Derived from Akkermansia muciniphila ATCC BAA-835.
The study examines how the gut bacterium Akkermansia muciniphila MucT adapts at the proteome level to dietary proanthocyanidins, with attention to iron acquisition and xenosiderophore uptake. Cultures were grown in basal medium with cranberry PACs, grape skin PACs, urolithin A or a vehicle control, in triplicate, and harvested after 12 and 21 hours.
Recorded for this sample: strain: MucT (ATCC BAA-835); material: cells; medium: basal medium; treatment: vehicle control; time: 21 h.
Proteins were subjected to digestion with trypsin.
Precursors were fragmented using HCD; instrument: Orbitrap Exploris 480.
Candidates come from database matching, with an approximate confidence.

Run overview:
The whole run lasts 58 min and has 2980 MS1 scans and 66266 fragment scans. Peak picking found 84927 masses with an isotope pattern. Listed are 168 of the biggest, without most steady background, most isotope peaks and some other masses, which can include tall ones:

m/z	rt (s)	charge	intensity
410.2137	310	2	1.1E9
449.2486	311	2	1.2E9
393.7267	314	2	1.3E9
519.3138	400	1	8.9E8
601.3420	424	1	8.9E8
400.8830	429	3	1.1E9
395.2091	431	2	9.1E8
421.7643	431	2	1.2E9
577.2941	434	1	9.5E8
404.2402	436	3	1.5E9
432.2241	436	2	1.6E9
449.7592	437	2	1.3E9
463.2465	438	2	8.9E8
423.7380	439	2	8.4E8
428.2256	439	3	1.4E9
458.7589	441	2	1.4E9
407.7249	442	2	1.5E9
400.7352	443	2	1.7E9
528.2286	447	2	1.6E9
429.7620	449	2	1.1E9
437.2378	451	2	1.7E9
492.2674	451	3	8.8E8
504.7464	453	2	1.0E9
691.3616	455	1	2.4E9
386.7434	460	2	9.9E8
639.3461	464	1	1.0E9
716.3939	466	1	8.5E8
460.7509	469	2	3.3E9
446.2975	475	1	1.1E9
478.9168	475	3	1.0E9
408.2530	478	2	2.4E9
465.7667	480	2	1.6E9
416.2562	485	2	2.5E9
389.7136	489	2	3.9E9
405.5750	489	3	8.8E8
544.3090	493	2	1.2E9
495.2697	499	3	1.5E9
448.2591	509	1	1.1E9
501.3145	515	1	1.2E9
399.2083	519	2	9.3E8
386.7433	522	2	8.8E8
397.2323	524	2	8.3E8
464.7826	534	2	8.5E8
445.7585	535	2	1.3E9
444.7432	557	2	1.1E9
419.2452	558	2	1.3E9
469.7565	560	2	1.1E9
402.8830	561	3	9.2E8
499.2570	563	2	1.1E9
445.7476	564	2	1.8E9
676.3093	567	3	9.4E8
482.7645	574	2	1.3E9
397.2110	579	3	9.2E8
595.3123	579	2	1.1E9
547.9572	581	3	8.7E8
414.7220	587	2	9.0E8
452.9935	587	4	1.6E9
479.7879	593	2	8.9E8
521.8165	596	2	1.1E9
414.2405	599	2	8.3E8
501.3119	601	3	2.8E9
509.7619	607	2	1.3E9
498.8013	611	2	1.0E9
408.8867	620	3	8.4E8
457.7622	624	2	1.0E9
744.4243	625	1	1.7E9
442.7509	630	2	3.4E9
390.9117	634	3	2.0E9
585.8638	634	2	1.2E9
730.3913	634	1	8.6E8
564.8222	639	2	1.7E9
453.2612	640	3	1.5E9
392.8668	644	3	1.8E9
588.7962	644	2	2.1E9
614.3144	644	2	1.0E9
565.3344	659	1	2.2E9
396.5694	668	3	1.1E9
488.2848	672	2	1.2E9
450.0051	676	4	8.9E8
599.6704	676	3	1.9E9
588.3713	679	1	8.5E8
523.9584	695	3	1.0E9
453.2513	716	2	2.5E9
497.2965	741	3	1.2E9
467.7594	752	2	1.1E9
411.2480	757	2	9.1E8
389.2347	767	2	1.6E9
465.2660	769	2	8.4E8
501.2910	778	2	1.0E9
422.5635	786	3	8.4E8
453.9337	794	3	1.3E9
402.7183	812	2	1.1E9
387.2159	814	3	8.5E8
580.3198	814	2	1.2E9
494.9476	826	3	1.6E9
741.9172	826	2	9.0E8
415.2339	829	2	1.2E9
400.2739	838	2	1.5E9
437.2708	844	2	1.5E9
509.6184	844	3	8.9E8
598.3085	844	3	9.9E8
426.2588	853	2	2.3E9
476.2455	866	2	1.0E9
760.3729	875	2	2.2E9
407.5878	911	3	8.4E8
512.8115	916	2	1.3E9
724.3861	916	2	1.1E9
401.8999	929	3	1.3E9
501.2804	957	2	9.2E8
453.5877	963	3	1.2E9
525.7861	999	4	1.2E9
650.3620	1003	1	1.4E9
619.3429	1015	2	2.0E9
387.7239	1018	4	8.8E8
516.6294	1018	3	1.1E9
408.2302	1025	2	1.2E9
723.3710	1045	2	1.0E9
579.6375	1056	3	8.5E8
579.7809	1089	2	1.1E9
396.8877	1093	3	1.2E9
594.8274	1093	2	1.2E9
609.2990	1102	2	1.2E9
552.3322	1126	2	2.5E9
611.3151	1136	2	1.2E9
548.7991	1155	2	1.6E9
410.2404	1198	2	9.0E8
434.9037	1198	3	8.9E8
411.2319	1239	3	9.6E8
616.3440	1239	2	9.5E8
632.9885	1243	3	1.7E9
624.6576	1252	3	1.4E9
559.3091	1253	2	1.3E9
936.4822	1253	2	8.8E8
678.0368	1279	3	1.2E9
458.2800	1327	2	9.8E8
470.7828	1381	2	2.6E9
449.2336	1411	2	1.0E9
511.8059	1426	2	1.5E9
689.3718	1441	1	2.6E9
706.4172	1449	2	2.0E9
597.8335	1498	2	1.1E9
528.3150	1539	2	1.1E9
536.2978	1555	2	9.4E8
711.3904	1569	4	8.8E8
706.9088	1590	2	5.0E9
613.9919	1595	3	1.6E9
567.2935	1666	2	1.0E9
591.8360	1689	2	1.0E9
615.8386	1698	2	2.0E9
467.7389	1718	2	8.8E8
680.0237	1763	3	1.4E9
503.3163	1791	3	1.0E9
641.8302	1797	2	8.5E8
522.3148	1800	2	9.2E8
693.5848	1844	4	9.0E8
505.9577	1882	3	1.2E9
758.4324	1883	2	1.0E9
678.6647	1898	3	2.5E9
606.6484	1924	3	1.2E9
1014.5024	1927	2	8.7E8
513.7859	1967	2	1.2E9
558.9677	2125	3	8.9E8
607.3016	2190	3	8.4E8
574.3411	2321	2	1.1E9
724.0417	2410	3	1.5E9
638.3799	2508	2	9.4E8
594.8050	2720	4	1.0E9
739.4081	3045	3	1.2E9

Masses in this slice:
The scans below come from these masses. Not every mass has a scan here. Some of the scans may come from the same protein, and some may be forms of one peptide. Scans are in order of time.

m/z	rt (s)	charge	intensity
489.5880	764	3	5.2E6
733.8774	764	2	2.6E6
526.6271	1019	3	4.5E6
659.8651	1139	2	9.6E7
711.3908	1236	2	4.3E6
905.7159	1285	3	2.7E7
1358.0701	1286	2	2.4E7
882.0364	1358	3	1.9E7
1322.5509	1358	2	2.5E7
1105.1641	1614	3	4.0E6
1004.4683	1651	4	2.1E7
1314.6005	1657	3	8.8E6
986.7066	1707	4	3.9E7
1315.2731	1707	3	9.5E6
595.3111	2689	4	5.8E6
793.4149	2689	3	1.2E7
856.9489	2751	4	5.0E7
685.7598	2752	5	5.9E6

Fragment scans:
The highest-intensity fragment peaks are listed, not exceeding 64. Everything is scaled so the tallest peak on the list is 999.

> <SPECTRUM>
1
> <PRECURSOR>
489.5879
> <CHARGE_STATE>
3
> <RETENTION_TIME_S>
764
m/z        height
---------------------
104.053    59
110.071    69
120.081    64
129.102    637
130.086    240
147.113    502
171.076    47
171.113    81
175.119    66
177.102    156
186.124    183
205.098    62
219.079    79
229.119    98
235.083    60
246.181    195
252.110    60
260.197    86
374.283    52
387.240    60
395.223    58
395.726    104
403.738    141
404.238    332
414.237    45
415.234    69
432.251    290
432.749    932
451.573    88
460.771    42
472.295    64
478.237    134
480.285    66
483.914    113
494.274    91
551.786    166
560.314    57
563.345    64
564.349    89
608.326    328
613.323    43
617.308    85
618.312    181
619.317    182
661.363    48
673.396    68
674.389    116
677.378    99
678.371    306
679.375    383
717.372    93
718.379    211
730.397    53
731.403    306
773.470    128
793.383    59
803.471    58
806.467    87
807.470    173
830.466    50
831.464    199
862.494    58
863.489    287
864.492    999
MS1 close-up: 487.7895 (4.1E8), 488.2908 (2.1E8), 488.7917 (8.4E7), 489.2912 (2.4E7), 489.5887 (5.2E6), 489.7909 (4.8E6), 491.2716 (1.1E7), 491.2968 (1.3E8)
Sequences that fit:
  NHLDQAREQLSR [90%]
Fragment annotation: y1 175.12; y8^2+ 494.27; y9^2+ 551.79; y10^2+ 608.33; y11^3+ 451.57; b2 252.11; b2-NH3 235.08; p-NH3^3+ 483.91; Imm-H 110.07

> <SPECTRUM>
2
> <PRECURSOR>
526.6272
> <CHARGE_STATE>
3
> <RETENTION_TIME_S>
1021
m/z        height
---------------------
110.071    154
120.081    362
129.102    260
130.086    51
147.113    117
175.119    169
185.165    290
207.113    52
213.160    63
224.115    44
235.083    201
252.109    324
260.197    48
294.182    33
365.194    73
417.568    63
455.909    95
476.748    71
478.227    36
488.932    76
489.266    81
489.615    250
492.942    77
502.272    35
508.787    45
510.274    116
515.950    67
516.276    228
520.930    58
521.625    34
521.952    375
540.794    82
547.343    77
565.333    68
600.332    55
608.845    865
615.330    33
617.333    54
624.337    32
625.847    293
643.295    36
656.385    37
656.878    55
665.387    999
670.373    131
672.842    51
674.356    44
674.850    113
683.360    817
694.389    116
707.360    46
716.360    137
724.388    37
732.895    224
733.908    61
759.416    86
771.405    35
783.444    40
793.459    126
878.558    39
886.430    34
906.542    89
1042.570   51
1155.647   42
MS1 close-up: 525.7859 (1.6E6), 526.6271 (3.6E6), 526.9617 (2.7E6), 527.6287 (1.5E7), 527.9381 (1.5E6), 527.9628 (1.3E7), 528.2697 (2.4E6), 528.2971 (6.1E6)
Sequences that fit:
  LVDGLKHNPWSRR [99%]
Fragment annotation: y1 175.12; y7^2+ 476.75; y8^2+ 540.79; y10^2+ 625.85; y10^3+ 417.57; y11^2+ 683.36; y11^3+ 455.91; y12^2+ 732.90; y12^3+ 488.93; b2 213.16; y10-NH3^2+ 617.33; y11-H2O^2+ 674.36; y11-NH3^2+ 674.85; y12-NH3^2+ 724.39; b11-H2O^2+ 615.33; a2 185.17; Imm-H 110.07; y12^3+ iso1 489.27

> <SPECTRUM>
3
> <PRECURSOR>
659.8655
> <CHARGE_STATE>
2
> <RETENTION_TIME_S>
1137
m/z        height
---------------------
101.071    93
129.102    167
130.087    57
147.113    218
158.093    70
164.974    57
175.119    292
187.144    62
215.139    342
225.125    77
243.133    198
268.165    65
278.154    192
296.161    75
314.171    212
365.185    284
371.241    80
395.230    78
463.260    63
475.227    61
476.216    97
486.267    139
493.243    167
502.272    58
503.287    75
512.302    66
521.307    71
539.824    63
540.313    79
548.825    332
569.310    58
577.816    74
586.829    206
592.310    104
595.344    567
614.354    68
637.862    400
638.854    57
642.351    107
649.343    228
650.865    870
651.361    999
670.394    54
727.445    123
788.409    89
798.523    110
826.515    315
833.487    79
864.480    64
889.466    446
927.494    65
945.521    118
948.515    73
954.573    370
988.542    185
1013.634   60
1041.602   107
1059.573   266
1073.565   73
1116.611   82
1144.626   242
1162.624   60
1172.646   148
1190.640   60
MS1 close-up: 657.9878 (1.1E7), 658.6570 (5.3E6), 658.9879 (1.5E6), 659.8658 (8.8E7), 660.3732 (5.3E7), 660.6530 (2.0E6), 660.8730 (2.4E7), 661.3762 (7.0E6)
Sequences that fit:
  ELAVTRFQQAR [99%]
Fragment annotation: y1 175.12; y4 502.27; y5 649.34; y8^2+ 503.29; y10^2+ 595.34; b2 243.13; b3 314.17; b6 670.39; b8 945.52; b9 1073.57; b10 1144.63; y1-NH3 158.09; y6-NH3 788.41; y7-NH3 889.47; y8-NH3 988.54; y9-NH3 1059.57; y10-NH3 1172.65; y10-NH3^2+ 586.83; b2-H2O 225.13; b3-H2O 296.16; b4-H2O 395.23; b8-H2O 927.49; a2 215.14; a10 1116.61; p-H2O^2+ 650.87; p-NH3^2+ 651.36; internal FQQA 475.23; Imm-Q 101.07
Likely co-fragmented peptide: TLRDKLVQSMK (2+), giving y1 147.11; y2 278.15; y3 365.19; b3 371.24; b4 486.27; y4 493.24; y5 592.31; b6 727.45; b7 826.52; y7 833.49; y8 948.52; b8 954.57; b9 1041.60

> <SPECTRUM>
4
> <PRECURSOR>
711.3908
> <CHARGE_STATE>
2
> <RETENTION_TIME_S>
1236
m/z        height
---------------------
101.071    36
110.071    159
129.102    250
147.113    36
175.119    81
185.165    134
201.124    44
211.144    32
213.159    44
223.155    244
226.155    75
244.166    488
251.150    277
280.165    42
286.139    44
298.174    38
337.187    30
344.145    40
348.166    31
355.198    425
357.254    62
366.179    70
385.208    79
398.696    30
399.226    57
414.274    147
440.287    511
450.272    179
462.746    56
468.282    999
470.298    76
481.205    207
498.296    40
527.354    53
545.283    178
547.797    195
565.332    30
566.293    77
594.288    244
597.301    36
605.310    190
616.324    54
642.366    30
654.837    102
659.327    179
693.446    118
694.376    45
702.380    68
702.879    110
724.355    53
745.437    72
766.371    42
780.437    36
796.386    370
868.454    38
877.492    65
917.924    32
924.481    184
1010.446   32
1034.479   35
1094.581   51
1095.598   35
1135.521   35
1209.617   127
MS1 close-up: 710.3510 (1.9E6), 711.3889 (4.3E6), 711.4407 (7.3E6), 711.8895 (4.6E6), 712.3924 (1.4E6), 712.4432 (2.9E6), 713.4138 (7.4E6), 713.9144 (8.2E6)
Against scan 2, the neutral mass is about 156.09 Da lighter. The peaks in common include that scan's b2 and y1. Moved by the same mass, divided by the ion's charge: scan 2's y7^2+ to 398.70 (y6^2+ here), y8^2+ to 462.75 (y7^2+ here), y10^2+ to 547.80 (y9^2+ here), y11^2+ to 605.31 (y10^2+ here).
Sequences that fit:
  LVDGLKHNPWSR [99%]
Fragment annotation: y1 175.12; y4 545.28; y5 659.33; y6 796.39; y6^2+ 398.70; y7 924.48; y7^2+ 462.75; y9 1094.58; y9^2+ 547.80; y10 1209.62; y10^2+ 605.31; b2 213.16; b4 385.21; b5 498.30; b8 877.49; b7-H2O 745.44; a2 185.17; a5 470.30; p-H2O^2+ 702.38; p-NH3^2+ 702.88; internal DGL 286.14; Imm-H 110.07

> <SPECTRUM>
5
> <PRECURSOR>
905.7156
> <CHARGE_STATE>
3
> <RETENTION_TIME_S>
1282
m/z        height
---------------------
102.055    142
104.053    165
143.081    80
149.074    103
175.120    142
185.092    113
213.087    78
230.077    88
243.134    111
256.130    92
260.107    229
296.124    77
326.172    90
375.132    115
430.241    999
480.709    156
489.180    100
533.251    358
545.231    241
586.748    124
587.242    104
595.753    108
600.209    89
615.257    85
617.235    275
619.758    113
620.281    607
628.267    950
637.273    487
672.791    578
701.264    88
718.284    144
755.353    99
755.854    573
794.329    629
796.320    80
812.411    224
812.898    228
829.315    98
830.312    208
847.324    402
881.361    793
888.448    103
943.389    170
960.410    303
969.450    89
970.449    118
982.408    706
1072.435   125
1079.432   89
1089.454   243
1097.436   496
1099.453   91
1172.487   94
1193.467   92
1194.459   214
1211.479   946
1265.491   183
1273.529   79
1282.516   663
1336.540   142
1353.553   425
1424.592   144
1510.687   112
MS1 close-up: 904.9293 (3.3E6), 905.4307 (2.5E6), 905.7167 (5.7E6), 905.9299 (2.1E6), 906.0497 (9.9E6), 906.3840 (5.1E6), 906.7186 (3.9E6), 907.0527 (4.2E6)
Sequences that fit:
  MQDNQTELETTAAANDTSC(pam)SCPSAR [90%]
Fragment annotation: y1 175.12; y4 430.24; y5 533.25; y6 620.28; y7 794.33; y8 881.36; y9 982.41; y10 1097.44; y11 1211.48; y12 1282.52; y13 1353.55; y14 1424.59; b2 260.11; b3 375.13; b4 489.18; b5 617.24; b6 718.28; b7 847.32; b8 960.41; b9 1089.45; y10-H2O 1079.43; y11-H2O 1193.47; y11-NH3 1194.46; y12-NH3 1265.49; b5-NH3 600.21; b7-H2O 829.32; b8-NH3 943.39; b9-NH3 1072.44; b10-H2O 1172.49; b11-H2O 1273.53; internal AA 143.08; internal PS 185.09; internal DN 230.08; internal EL 243.13; internal PSA 256.13; Imm-E 102.06; Imm-M 104.05

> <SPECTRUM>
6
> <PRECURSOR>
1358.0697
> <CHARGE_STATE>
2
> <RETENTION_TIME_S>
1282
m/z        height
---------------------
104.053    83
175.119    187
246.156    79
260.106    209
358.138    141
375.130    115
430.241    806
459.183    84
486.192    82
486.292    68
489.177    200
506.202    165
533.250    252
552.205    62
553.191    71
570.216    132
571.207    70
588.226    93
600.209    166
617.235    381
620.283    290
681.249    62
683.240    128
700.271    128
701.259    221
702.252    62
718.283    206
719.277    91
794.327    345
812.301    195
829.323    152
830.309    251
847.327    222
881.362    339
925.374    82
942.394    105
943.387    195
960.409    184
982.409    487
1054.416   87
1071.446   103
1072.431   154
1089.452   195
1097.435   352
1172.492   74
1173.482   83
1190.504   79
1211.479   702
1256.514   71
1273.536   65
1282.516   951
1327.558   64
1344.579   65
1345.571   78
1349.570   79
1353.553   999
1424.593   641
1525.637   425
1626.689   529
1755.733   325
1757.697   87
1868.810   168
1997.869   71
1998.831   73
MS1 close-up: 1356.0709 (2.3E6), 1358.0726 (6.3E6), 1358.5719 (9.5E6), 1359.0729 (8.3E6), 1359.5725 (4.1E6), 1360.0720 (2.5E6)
Same neutral mass as scan 5, in a different charge state and at about the same time. Shared peaks include that scan's y7, y8, y9, y10, y11, y12, y13 and y14.
Sequences that fit:
  MQDNQTELETTAAANDTSC(pam)SCPSAR [90%]
Fragment annotation: y1 175.12; y2 246.16; y4 430.24; y5 533.25; y6 620.28; y7 794.33; y8 881.36; y9 982.41; y10 1097.44; y11 1211.48; y12 1282.52; y13 1353.55; y14 1424.59; y15 1525.64; y16 1626.69; y17 1755.73; y18 1868.81; y19 1997.87; b2 260.11; b3 375.13; b4 489.18; b5 617.24; b6 718.28; b7 847.33; b8 960.41; b9 1089.45; b10 1190.50; b5-NH3 600.21; b6-H2O 700.27; b6-NH3 701.26; b7-H2O 829.32; b8-H2O 942.39; b8-NH3 943.39; b9-H2O 1071.45; b9-NH3 1072.43; b10-H2O 1172.49; b10-NH3 1173.48; b11-H2O 1273.54; b12-H2O 1344.58; internal QDN 358.14; internal DNQT 459.18; internal QDNQ 486.19; Imm-M 104.05; b12-H2O iso1 1345.57

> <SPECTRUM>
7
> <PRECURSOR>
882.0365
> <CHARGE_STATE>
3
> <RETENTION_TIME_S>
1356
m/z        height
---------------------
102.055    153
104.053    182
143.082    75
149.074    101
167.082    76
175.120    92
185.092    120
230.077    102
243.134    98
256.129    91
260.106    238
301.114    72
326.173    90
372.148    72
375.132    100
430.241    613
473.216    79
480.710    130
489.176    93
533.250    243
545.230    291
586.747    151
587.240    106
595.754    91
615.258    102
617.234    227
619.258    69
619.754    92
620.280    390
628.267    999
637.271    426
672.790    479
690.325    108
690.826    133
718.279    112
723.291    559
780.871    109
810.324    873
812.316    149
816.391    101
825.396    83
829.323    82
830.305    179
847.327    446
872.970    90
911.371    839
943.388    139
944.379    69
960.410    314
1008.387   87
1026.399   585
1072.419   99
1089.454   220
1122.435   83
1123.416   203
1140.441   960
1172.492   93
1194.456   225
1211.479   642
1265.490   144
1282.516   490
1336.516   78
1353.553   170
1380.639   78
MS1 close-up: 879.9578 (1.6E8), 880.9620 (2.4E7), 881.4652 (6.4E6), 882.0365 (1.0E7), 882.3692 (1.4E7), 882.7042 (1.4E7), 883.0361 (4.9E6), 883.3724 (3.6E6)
Against scan 6, the neutral mass is about 71.04 Da lighter. Recurring here: scan 6's b6, b7, b8, b9, y1, y4, y5 and y6. Moved by the same mass: that scan's y7 to 723.29, y8 to 810.32, y9 to 911.37, y10 to 1026.40, y11 to 1140.44.
Sequences that fit:
  MQDNQTELETTAAANDTSCSCPSAR [99%]
Fragment annotation: y1 175.12; y4 430.24; y5 533.25; y6 620.28; y7 723.29; y8 810.32; y9 911.37; y10 1026.40; y11 1140.44; y12 1211.48; y13 1282.52; y14 1353.55; b2 260.11; b3 375.13; b4 489.18; b5 617.23; b6 718.28; b7 847.33; b8 960.41; b9 1089.45; y10-H2O 1008.39; y11-H2O 1122.44; y11-NH3 1123.42; y12-NH3 1194.46; y13-NH3 1265.49; y14-NH3 1336.52; b7-NH3 830.31; b8-NH3 943.39; b9-NH3 1072.42; b10-H2O 1172.49; internal AA 143.08; internal PS-H2O 167.08; internal PS 185.09; internal DN 230.08; internal EL 243.13; internal PSA 256.13; internal AND 301.11; Imm-E 102.06; Imm-M 104.05

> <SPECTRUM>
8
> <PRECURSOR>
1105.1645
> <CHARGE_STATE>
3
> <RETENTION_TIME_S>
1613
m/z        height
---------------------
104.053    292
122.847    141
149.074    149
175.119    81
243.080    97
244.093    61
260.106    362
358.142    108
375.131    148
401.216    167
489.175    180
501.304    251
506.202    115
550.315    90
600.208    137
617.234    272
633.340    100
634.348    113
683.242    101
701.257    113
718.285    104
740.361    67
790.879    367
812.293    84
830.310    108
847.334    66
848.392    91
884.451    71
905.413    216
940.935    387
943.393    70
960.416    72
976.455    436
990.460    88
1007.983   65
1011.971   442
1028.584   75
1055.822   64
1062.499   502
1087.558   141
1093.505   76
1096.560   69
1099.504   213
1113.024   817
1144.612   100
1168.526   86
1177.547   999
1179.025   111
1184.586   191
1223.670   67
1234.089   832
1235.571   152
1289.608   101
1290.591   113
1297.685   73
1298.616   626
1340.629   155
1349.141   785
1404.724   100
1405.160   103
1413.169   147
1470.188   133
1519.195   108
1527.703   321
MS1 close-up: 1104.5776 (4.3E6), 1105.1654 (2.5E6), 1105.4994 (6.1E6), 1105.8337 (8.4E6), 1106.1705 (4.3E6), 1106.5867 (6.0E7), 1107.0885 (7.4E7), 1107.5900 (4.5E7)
Compared with scan 7, this peptide measures about 669.38 Da heavier. The peaks in common include scan 7's b2, b3, b4, b5, b6, b7, b8 and y1.
Sequences that fit:
  MQDNQTELETTAAANDTSCSCPSARELAVTR [99%]
Fragment annotation: y1 175.12; y10^2+ 550.32; y14^2+ 740.36; y15^2+ 790.88; y16^2+ 848.39; y17^2+ 905.41; y18^2+ 940.94; y19^2+ 976.46; y20^2+ 1011.97; y21^2+ 1062.50; y22^2+ 1113.02; y23^2+ 1177.55; y24^2+ 1234.09; y25^2+ 1298.62; y26^2+ 1349.14; y27^2+ 1413.17; y28^2+ 1470.19; y29^2+ 1527.70; b2 260.11; b3 375.13; b4 489.18; b5 617.23; b6 718.29; b7 847.33; b8 960.42; y23-H2O^2+ 1168.53; y25-H2O^2+ 1289.61; y26-NH3^2+ 1340.63; y29-NH3^2+ 1519.20; b2-NH3 243.08; b5-NH3 600.21; b6-NH3 701.26; b7-NH3 830.31; b8-NH3 943.39; p-NH3^3+ 1099.50; internal QD 244.09; Imm-M 104.05

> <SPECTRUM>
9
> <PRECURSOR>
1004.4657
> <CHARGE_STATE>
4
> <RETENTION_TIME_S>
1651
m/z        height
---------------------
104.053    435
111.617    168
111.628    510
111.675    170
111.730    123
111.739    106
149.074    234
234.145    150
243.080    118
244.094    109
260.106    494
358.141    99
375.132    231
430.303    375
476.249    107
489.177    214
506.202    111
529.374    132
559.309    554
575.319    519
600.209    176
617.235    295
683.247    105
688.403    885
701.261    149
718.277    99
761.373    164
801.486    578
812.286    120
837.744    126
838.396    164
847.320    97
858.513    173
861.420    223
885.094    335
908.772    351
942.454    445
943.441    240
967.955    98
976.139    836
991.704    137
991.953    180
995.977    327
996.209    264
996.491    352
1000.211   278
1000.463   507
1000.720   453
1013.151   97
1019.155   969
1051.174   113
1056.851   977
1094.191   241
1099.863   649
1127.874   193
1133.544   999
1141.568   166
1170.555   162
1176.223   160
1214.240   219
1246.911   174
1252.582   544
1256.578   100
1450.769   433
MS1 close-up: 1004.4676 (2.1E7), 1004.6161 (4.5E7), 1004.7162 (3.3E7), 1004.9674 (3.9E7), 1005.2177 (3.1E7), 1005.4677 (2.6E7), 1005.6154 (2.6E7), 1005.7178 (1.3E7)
Sequences that fit:
  MQDNQTELETTAAANDTSC(pam)SCPSARELAVTRFQQAR [25%]
Fragment annotation: y20^2+ 1141.57; y20^3+ 761.37; y22^3+ 837.74; y23^3+ 861.42; y24^3+ 885.09; y25^3+ 908.77; y26^3+ 942.45; y27^3+ 976.14; y28^3+ 1019.16; y29^3+ 1056.85; y30^3+ 1099.86; y31^3+ 1133.54; y32^3+ 1176.22; y33^3+ 1214.24; y34^3+ 1252.58; b2 260.11; b3 375.13; b4 489.18; b5 617.24; b6 718.28; b7 847.32; b2-NH3 243.08; b5-NH3 600.21; b6-NH3 701.26; p-NH3^4+ 1000.21; internal QD 244.09; Imm-M 104.05; p-NH3^4+ iso1 1000.46; p-NH3^4+ iso2 1000.72

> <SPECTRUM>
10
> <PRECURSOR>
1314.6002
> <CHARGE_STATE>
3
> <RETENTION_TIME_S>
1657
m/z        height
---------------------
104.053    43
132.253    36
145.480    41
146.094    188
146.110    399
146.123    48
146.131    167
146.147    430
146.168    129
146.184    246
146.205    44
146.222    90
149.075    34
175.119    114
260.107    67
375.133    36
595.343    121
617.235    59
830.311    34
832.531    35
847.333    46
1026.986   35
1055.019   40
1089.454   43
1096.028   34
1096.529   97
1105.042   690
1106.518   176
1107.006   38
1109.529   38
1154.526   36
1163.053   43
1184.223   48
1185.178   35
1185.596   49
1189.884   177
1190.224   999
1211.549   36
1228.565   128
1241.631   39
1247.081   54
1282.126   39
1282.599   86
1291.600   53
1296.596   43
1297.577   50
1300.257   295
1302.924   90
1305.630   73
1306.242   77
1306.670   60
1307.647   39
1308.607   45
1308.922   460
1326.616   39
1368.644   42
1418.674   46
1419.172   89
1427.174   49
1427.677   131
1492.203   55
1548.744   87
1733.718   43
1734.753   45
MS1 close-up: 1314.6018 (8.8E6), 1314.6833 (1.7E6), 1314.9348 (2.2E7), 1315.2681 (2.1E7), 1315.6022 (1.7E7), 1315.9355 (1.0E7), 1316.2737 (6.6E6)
Sequences that fit: none found

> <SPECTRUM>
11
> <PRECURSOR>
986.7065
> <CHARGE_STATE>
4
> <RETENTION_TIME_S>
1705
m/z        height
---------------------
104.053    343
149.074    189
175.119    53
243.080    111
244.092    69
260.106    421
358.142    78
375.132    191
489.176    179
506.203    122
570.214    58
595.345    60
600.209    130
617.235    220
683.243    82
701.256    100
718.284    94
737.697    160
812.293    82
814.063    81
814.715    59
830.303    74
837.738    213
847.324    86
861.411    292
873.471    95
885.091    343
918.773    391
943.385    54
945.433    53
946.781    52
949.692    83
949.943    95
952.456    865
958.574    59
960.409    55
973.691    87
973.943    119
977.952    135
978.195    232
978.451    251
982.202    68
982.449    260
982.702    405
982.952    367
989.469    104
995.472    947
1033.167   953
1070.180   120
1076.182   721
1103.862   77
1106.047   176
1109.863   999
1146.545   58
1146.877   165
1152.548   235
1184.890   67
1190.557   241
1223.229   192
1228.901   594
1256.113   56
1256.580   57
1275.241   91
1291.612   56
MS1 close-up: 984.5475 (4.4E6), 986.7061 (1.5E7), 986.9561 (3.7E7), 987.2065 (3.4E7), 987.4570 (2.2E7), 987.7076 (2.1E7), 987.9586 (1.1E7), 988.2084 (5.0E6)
Compared with scan 8, this peptide measures about 630.33 Da heavier. The peaks in common include scan 8's b2, b3, b4, b5, b6, b7, b8 and y1. Shifted by that mass, divided by the ion's charge: scan 8's y15^2+ to 1106.05 (y20^2+ here), y19^2+ to 1291.61 (y24^2+ here).
Sequences that fit:
  MQDNQTELETTAAANDTSCSCPSARELAVTRFQQAR [90%]
Fragment annotation: y1 175.12; y10^2+ 595.35; y20^2+ 1106.05; y20^3+ 737.70; y23^3+ 837.74; y24^2+ 1291.61; y24^3+ 861.41; y25^3+ 885.09; y26^3+ 918.77; y27^3+ 952.46; y28^3+ 995.47; y29^3+ 1033.17; y30^3+ 1076.18; y31^3+ 1109.86; y32^3+ 1152.55; y33^3+ 1190.56; y34^3+ 1228.90; b2 260.11; b3 375.13; b4 489.18; b5 617.24; b6 718.28; b7 847.32; b8 960.41; b2-NH3 243.08; b5-NH3 600.21; b6-NH3 701.26; b7-NH3 830.30; b8-NH3 943.39; p-H2O^4+ 982.20; p-NH3^4+ 982.45; internal QD 244.09; Imm-M 104.05; p-NH3^4+ iso1 982.70; p-NH3^4+ iso2 982.95

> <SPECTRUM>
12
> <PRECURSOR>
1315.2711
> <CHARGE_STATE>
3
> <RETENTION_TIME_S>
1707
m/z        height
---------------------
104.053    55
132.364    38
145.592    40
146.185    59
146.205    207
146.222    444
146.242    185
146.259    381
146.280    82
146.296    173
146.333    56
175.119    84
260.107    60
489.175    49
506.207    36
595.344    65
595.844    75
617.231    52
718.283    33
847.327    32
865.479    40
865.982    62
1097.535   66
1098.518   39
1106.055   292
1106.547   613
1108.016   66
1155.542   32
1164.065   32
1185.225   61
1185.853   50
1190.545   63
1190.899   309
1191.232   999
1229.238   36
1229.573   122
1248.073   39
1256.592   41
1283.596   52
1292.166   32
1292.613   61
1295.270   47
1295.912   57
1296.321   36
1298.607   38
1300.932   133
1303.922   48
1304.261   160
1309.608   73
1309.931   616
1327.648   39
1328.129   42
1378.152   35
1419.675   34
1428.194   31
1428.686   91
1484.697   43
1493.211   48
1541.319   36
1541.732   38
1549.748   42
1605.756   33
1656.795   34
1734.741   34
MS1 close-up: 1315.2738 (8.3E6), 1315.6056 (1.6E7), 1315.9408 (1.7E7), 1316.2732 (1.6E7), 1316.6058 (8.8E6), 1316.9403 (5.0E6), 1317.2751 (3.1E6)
The same neutral mass as scan 11, in a different charge state and at about the same time. Shared peaks include scan 11's b2, b4, b5, b6, b7, y1, y10^2+ and y20^2+.
Sequences that fit:
  MQDNQTELETTAAANDTSCSCPSARELAVTRFQQAR [90%]
Fragment annotation: y1 175.12; y10^2+ 595.34; y15^2+ 865.48; y20^2+ 1106.06; y27^2+ 1428.19; b2 260.11; b4 489.18; b5 617.23; b6 718.28; b7 847.33; y20-NH3^2+ 1097.54; y27-NH3^2+ 1419.68; p-NH3^3+ 1309.61; Imm-M 104.05; y10^2+ iso1 595.84; y15^2+ iso1 865.98; y27^2+ iso1 1428.69

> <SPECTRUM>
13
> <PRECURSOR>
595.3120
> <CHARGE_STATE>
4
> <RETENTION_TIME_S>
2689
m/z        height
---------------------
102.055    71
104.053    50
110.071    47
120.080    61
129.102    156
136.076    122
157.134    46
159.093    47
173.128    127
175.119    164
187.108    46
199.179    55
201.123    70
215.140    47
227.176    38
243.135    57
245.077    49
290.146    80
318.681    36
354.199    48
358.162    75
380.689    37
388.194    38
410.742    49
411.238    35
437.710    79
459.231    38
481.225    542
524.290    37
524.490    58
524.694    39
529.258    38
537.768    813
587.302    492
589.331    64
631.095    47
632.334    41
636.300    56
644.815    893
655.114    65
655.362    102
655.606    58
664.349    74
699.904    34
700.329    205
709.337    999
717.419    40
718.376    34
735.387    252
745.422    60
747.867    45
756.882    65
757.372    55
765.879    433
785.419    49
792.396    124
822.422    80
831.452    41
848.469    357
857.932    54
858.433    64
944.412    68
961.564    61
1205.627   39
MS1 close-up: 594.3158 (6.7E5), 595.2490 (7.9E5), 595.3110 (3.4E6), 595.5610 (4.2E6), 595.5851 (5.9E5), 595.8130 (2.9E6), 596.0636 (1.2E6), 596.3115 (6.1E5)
Sequences that fit:
  MKQYLALLEDVLSNGAGREDR [98%]
Fragment annotation: y1 175.12; y2 290.15; y7^2+ 380.69; y8^2+ 437.71; y9^2+ 481.23; y10^2+ 537.77; y11^2+ 587.30; y12^2+ 644.82; y13^2+ 709.34; y14^2+ 765.88; y15^2+ 822.42; y16^2+ 857.93; b5 664.35; b6 735.39; b7 848.47; b10 1205.63; y9-NH3 944.41; y10-NH3^2+ 529.26; y12-NH3^2+ 636.30; y13-H2O^2+ 700.33; y14-NH3^2+ 757.37; internal LS-CO 173.13; internal LL-CO 199.18; internal LS 201.12; internal LE-CO 215.14; internal LL 227.18; internal LE 243.14; internal ED 245.08; internal LED 358.16; Imm-E 102.06; Imm-M 104.05; Imm-Y 136.08; y16^2+ iso1 858.43

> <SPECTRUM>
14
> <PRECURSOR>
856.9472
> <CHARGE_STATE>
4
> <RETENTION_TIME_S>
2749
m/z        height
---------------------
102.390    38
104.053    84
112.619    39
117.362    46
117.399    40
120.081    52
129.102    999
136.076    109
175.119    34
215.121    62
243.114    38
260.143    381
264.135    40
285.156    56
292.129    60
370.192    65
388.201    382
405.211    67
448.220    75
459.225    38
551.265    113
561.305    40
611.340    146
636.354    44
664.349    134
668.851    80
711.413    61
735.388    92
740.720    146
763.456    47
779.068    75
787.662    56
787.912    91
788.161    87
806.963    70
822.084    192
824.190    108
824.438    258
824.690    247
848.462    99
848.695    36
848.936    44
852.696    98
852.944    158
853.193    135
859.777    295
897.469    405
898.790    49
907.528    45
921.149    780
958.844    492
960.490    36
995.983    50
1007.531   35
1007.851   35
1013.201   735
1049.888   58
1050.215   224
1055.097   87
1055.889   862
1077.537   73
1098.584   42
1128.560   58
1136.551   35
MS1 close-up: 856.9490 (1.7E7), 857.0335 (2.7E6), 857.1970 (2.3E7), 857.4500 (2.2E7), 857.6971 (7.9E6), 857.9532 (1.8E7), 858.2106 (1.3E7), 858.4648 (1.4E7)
Relative to scan 13, this peptide measures about 1046.54 Da heavier. Shared peaks include that scan's b5, b6, b7 and y1.
Sequences that fit:
  MKQYLALLEDVLSNGAGREDRTGTGTIGVFGR [90%]
Fragment annotation: y1 175.12; y12^2+ 611.34; y13^2+ 668.85; y22^3+ 740.72; y23^3+ 779.07; y24^3+ 822.08; y25^3+ 859.78; y26^3+ 897.47; y27^3+ 921.15; y28^3+ 958.84; y29^3+ 1013.20; y30^3+ 1055.89; y31^3+ 1098.58; y31^4+ 824.19; b2 260.14; b3 388.20; b4 551.27; b5 664.35; b6 735.39; b7 848.46; y20-NH3^2+ 995.98; b2-NH3 243.11; b3-H2O 370.19; a5 636.35; p-NH3^4+ 852.70; internal QY-CO 264.14; internal QY 292.13; Imm-M 104.05; Imm-F 120.08; Imm-Y 136.08; y31^4+ iso1 824.44; y31^4+ iso2 824.69; p-NH3^4+ iso1 852.94; p-NH3^4+ iso2 853.19

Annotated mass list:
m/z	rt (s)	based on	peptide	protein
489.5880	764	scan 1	NHLDQAREQLSR	thyA
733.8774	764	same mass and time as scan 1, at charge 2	NHLDQAREQLSR	thyA
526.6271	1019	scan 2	LVDGLKHNPWSRR	thyA
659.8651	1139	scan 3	ELAVTRFQQAR	DUF883 domain-containing protein (B2ULW2)
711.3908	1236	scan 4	LVDGLKHNPWSR	thyA
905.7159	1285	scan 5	MQDNQTELETTAAANDTSC(pam)SCPSAR	DUF883 domain-containing protein (B2ULW2)
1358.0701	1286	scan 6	MQDNQTELETTAAANDTSC(pam)SCPSAR	DUF883 domain-containing protein (B2ULW2)
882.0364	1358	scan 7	MQDNQTELETTAAANDTSCSCPSAR	DUF883 domain-containing protein (B2ULW2)
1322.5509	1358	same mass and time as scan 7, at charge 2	MQDNQTELETTAAANDTSCSCPSAR	DUF883 domain-containing protein (B2ULW2)
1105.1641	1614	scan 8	MQDNQTELETTAAANDTSCSCPSARELAVTR	DUF883 domain-containing protein (B2ULW2)
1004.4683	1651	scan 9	MQDNQTELETTAAANDTSC(pam)SCPSARELAVTRFQQAR (only a guess)	DUF883 domain-containing protein (B2ULW2), if the peptide is right
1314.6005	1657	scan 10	no label	-
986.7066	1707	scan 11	MQDNQTELETTAAANDTSCSCPSARELAVTRFQQAR	DUF883 domain-containing protein (B2ULW2)
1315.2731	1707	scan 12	MQDNQTELETTAAANDTSCSCPSARELAVTRFQQAR	DUF883 domain-containing protein (B2ULW2)
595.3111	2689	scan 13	MKQYLALLEDVLSNGAGREDR	thyA
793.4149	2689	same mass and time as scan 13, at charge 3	MKQYLALLEDVLSNGAGREDR	thyA
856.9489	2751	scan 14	MKQYLALLEDVLSNGAGREDRTGTGTIGVFGR	thyA
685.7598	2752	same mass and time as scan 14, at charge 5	MKQYLALLEDVLSNGAGREDRTGTGTIGVFGR	thyA

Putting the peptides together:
- Scans 1, 2, 4, 13 and 14: 5 peptides of Thymidylate synthase (thyA, B2UP71). These scans cover residues 1-32, 115-127 and 218-229 of its 271 residues.
- Scans 3, 5, 6, 7, 8, 11 and 12: 4 peptides of DUF883 domain-containing protein (Amuc_0162, B2ULW2). These scans cover residues 1-36 of its 108 residues. Scan 9 may belong here too.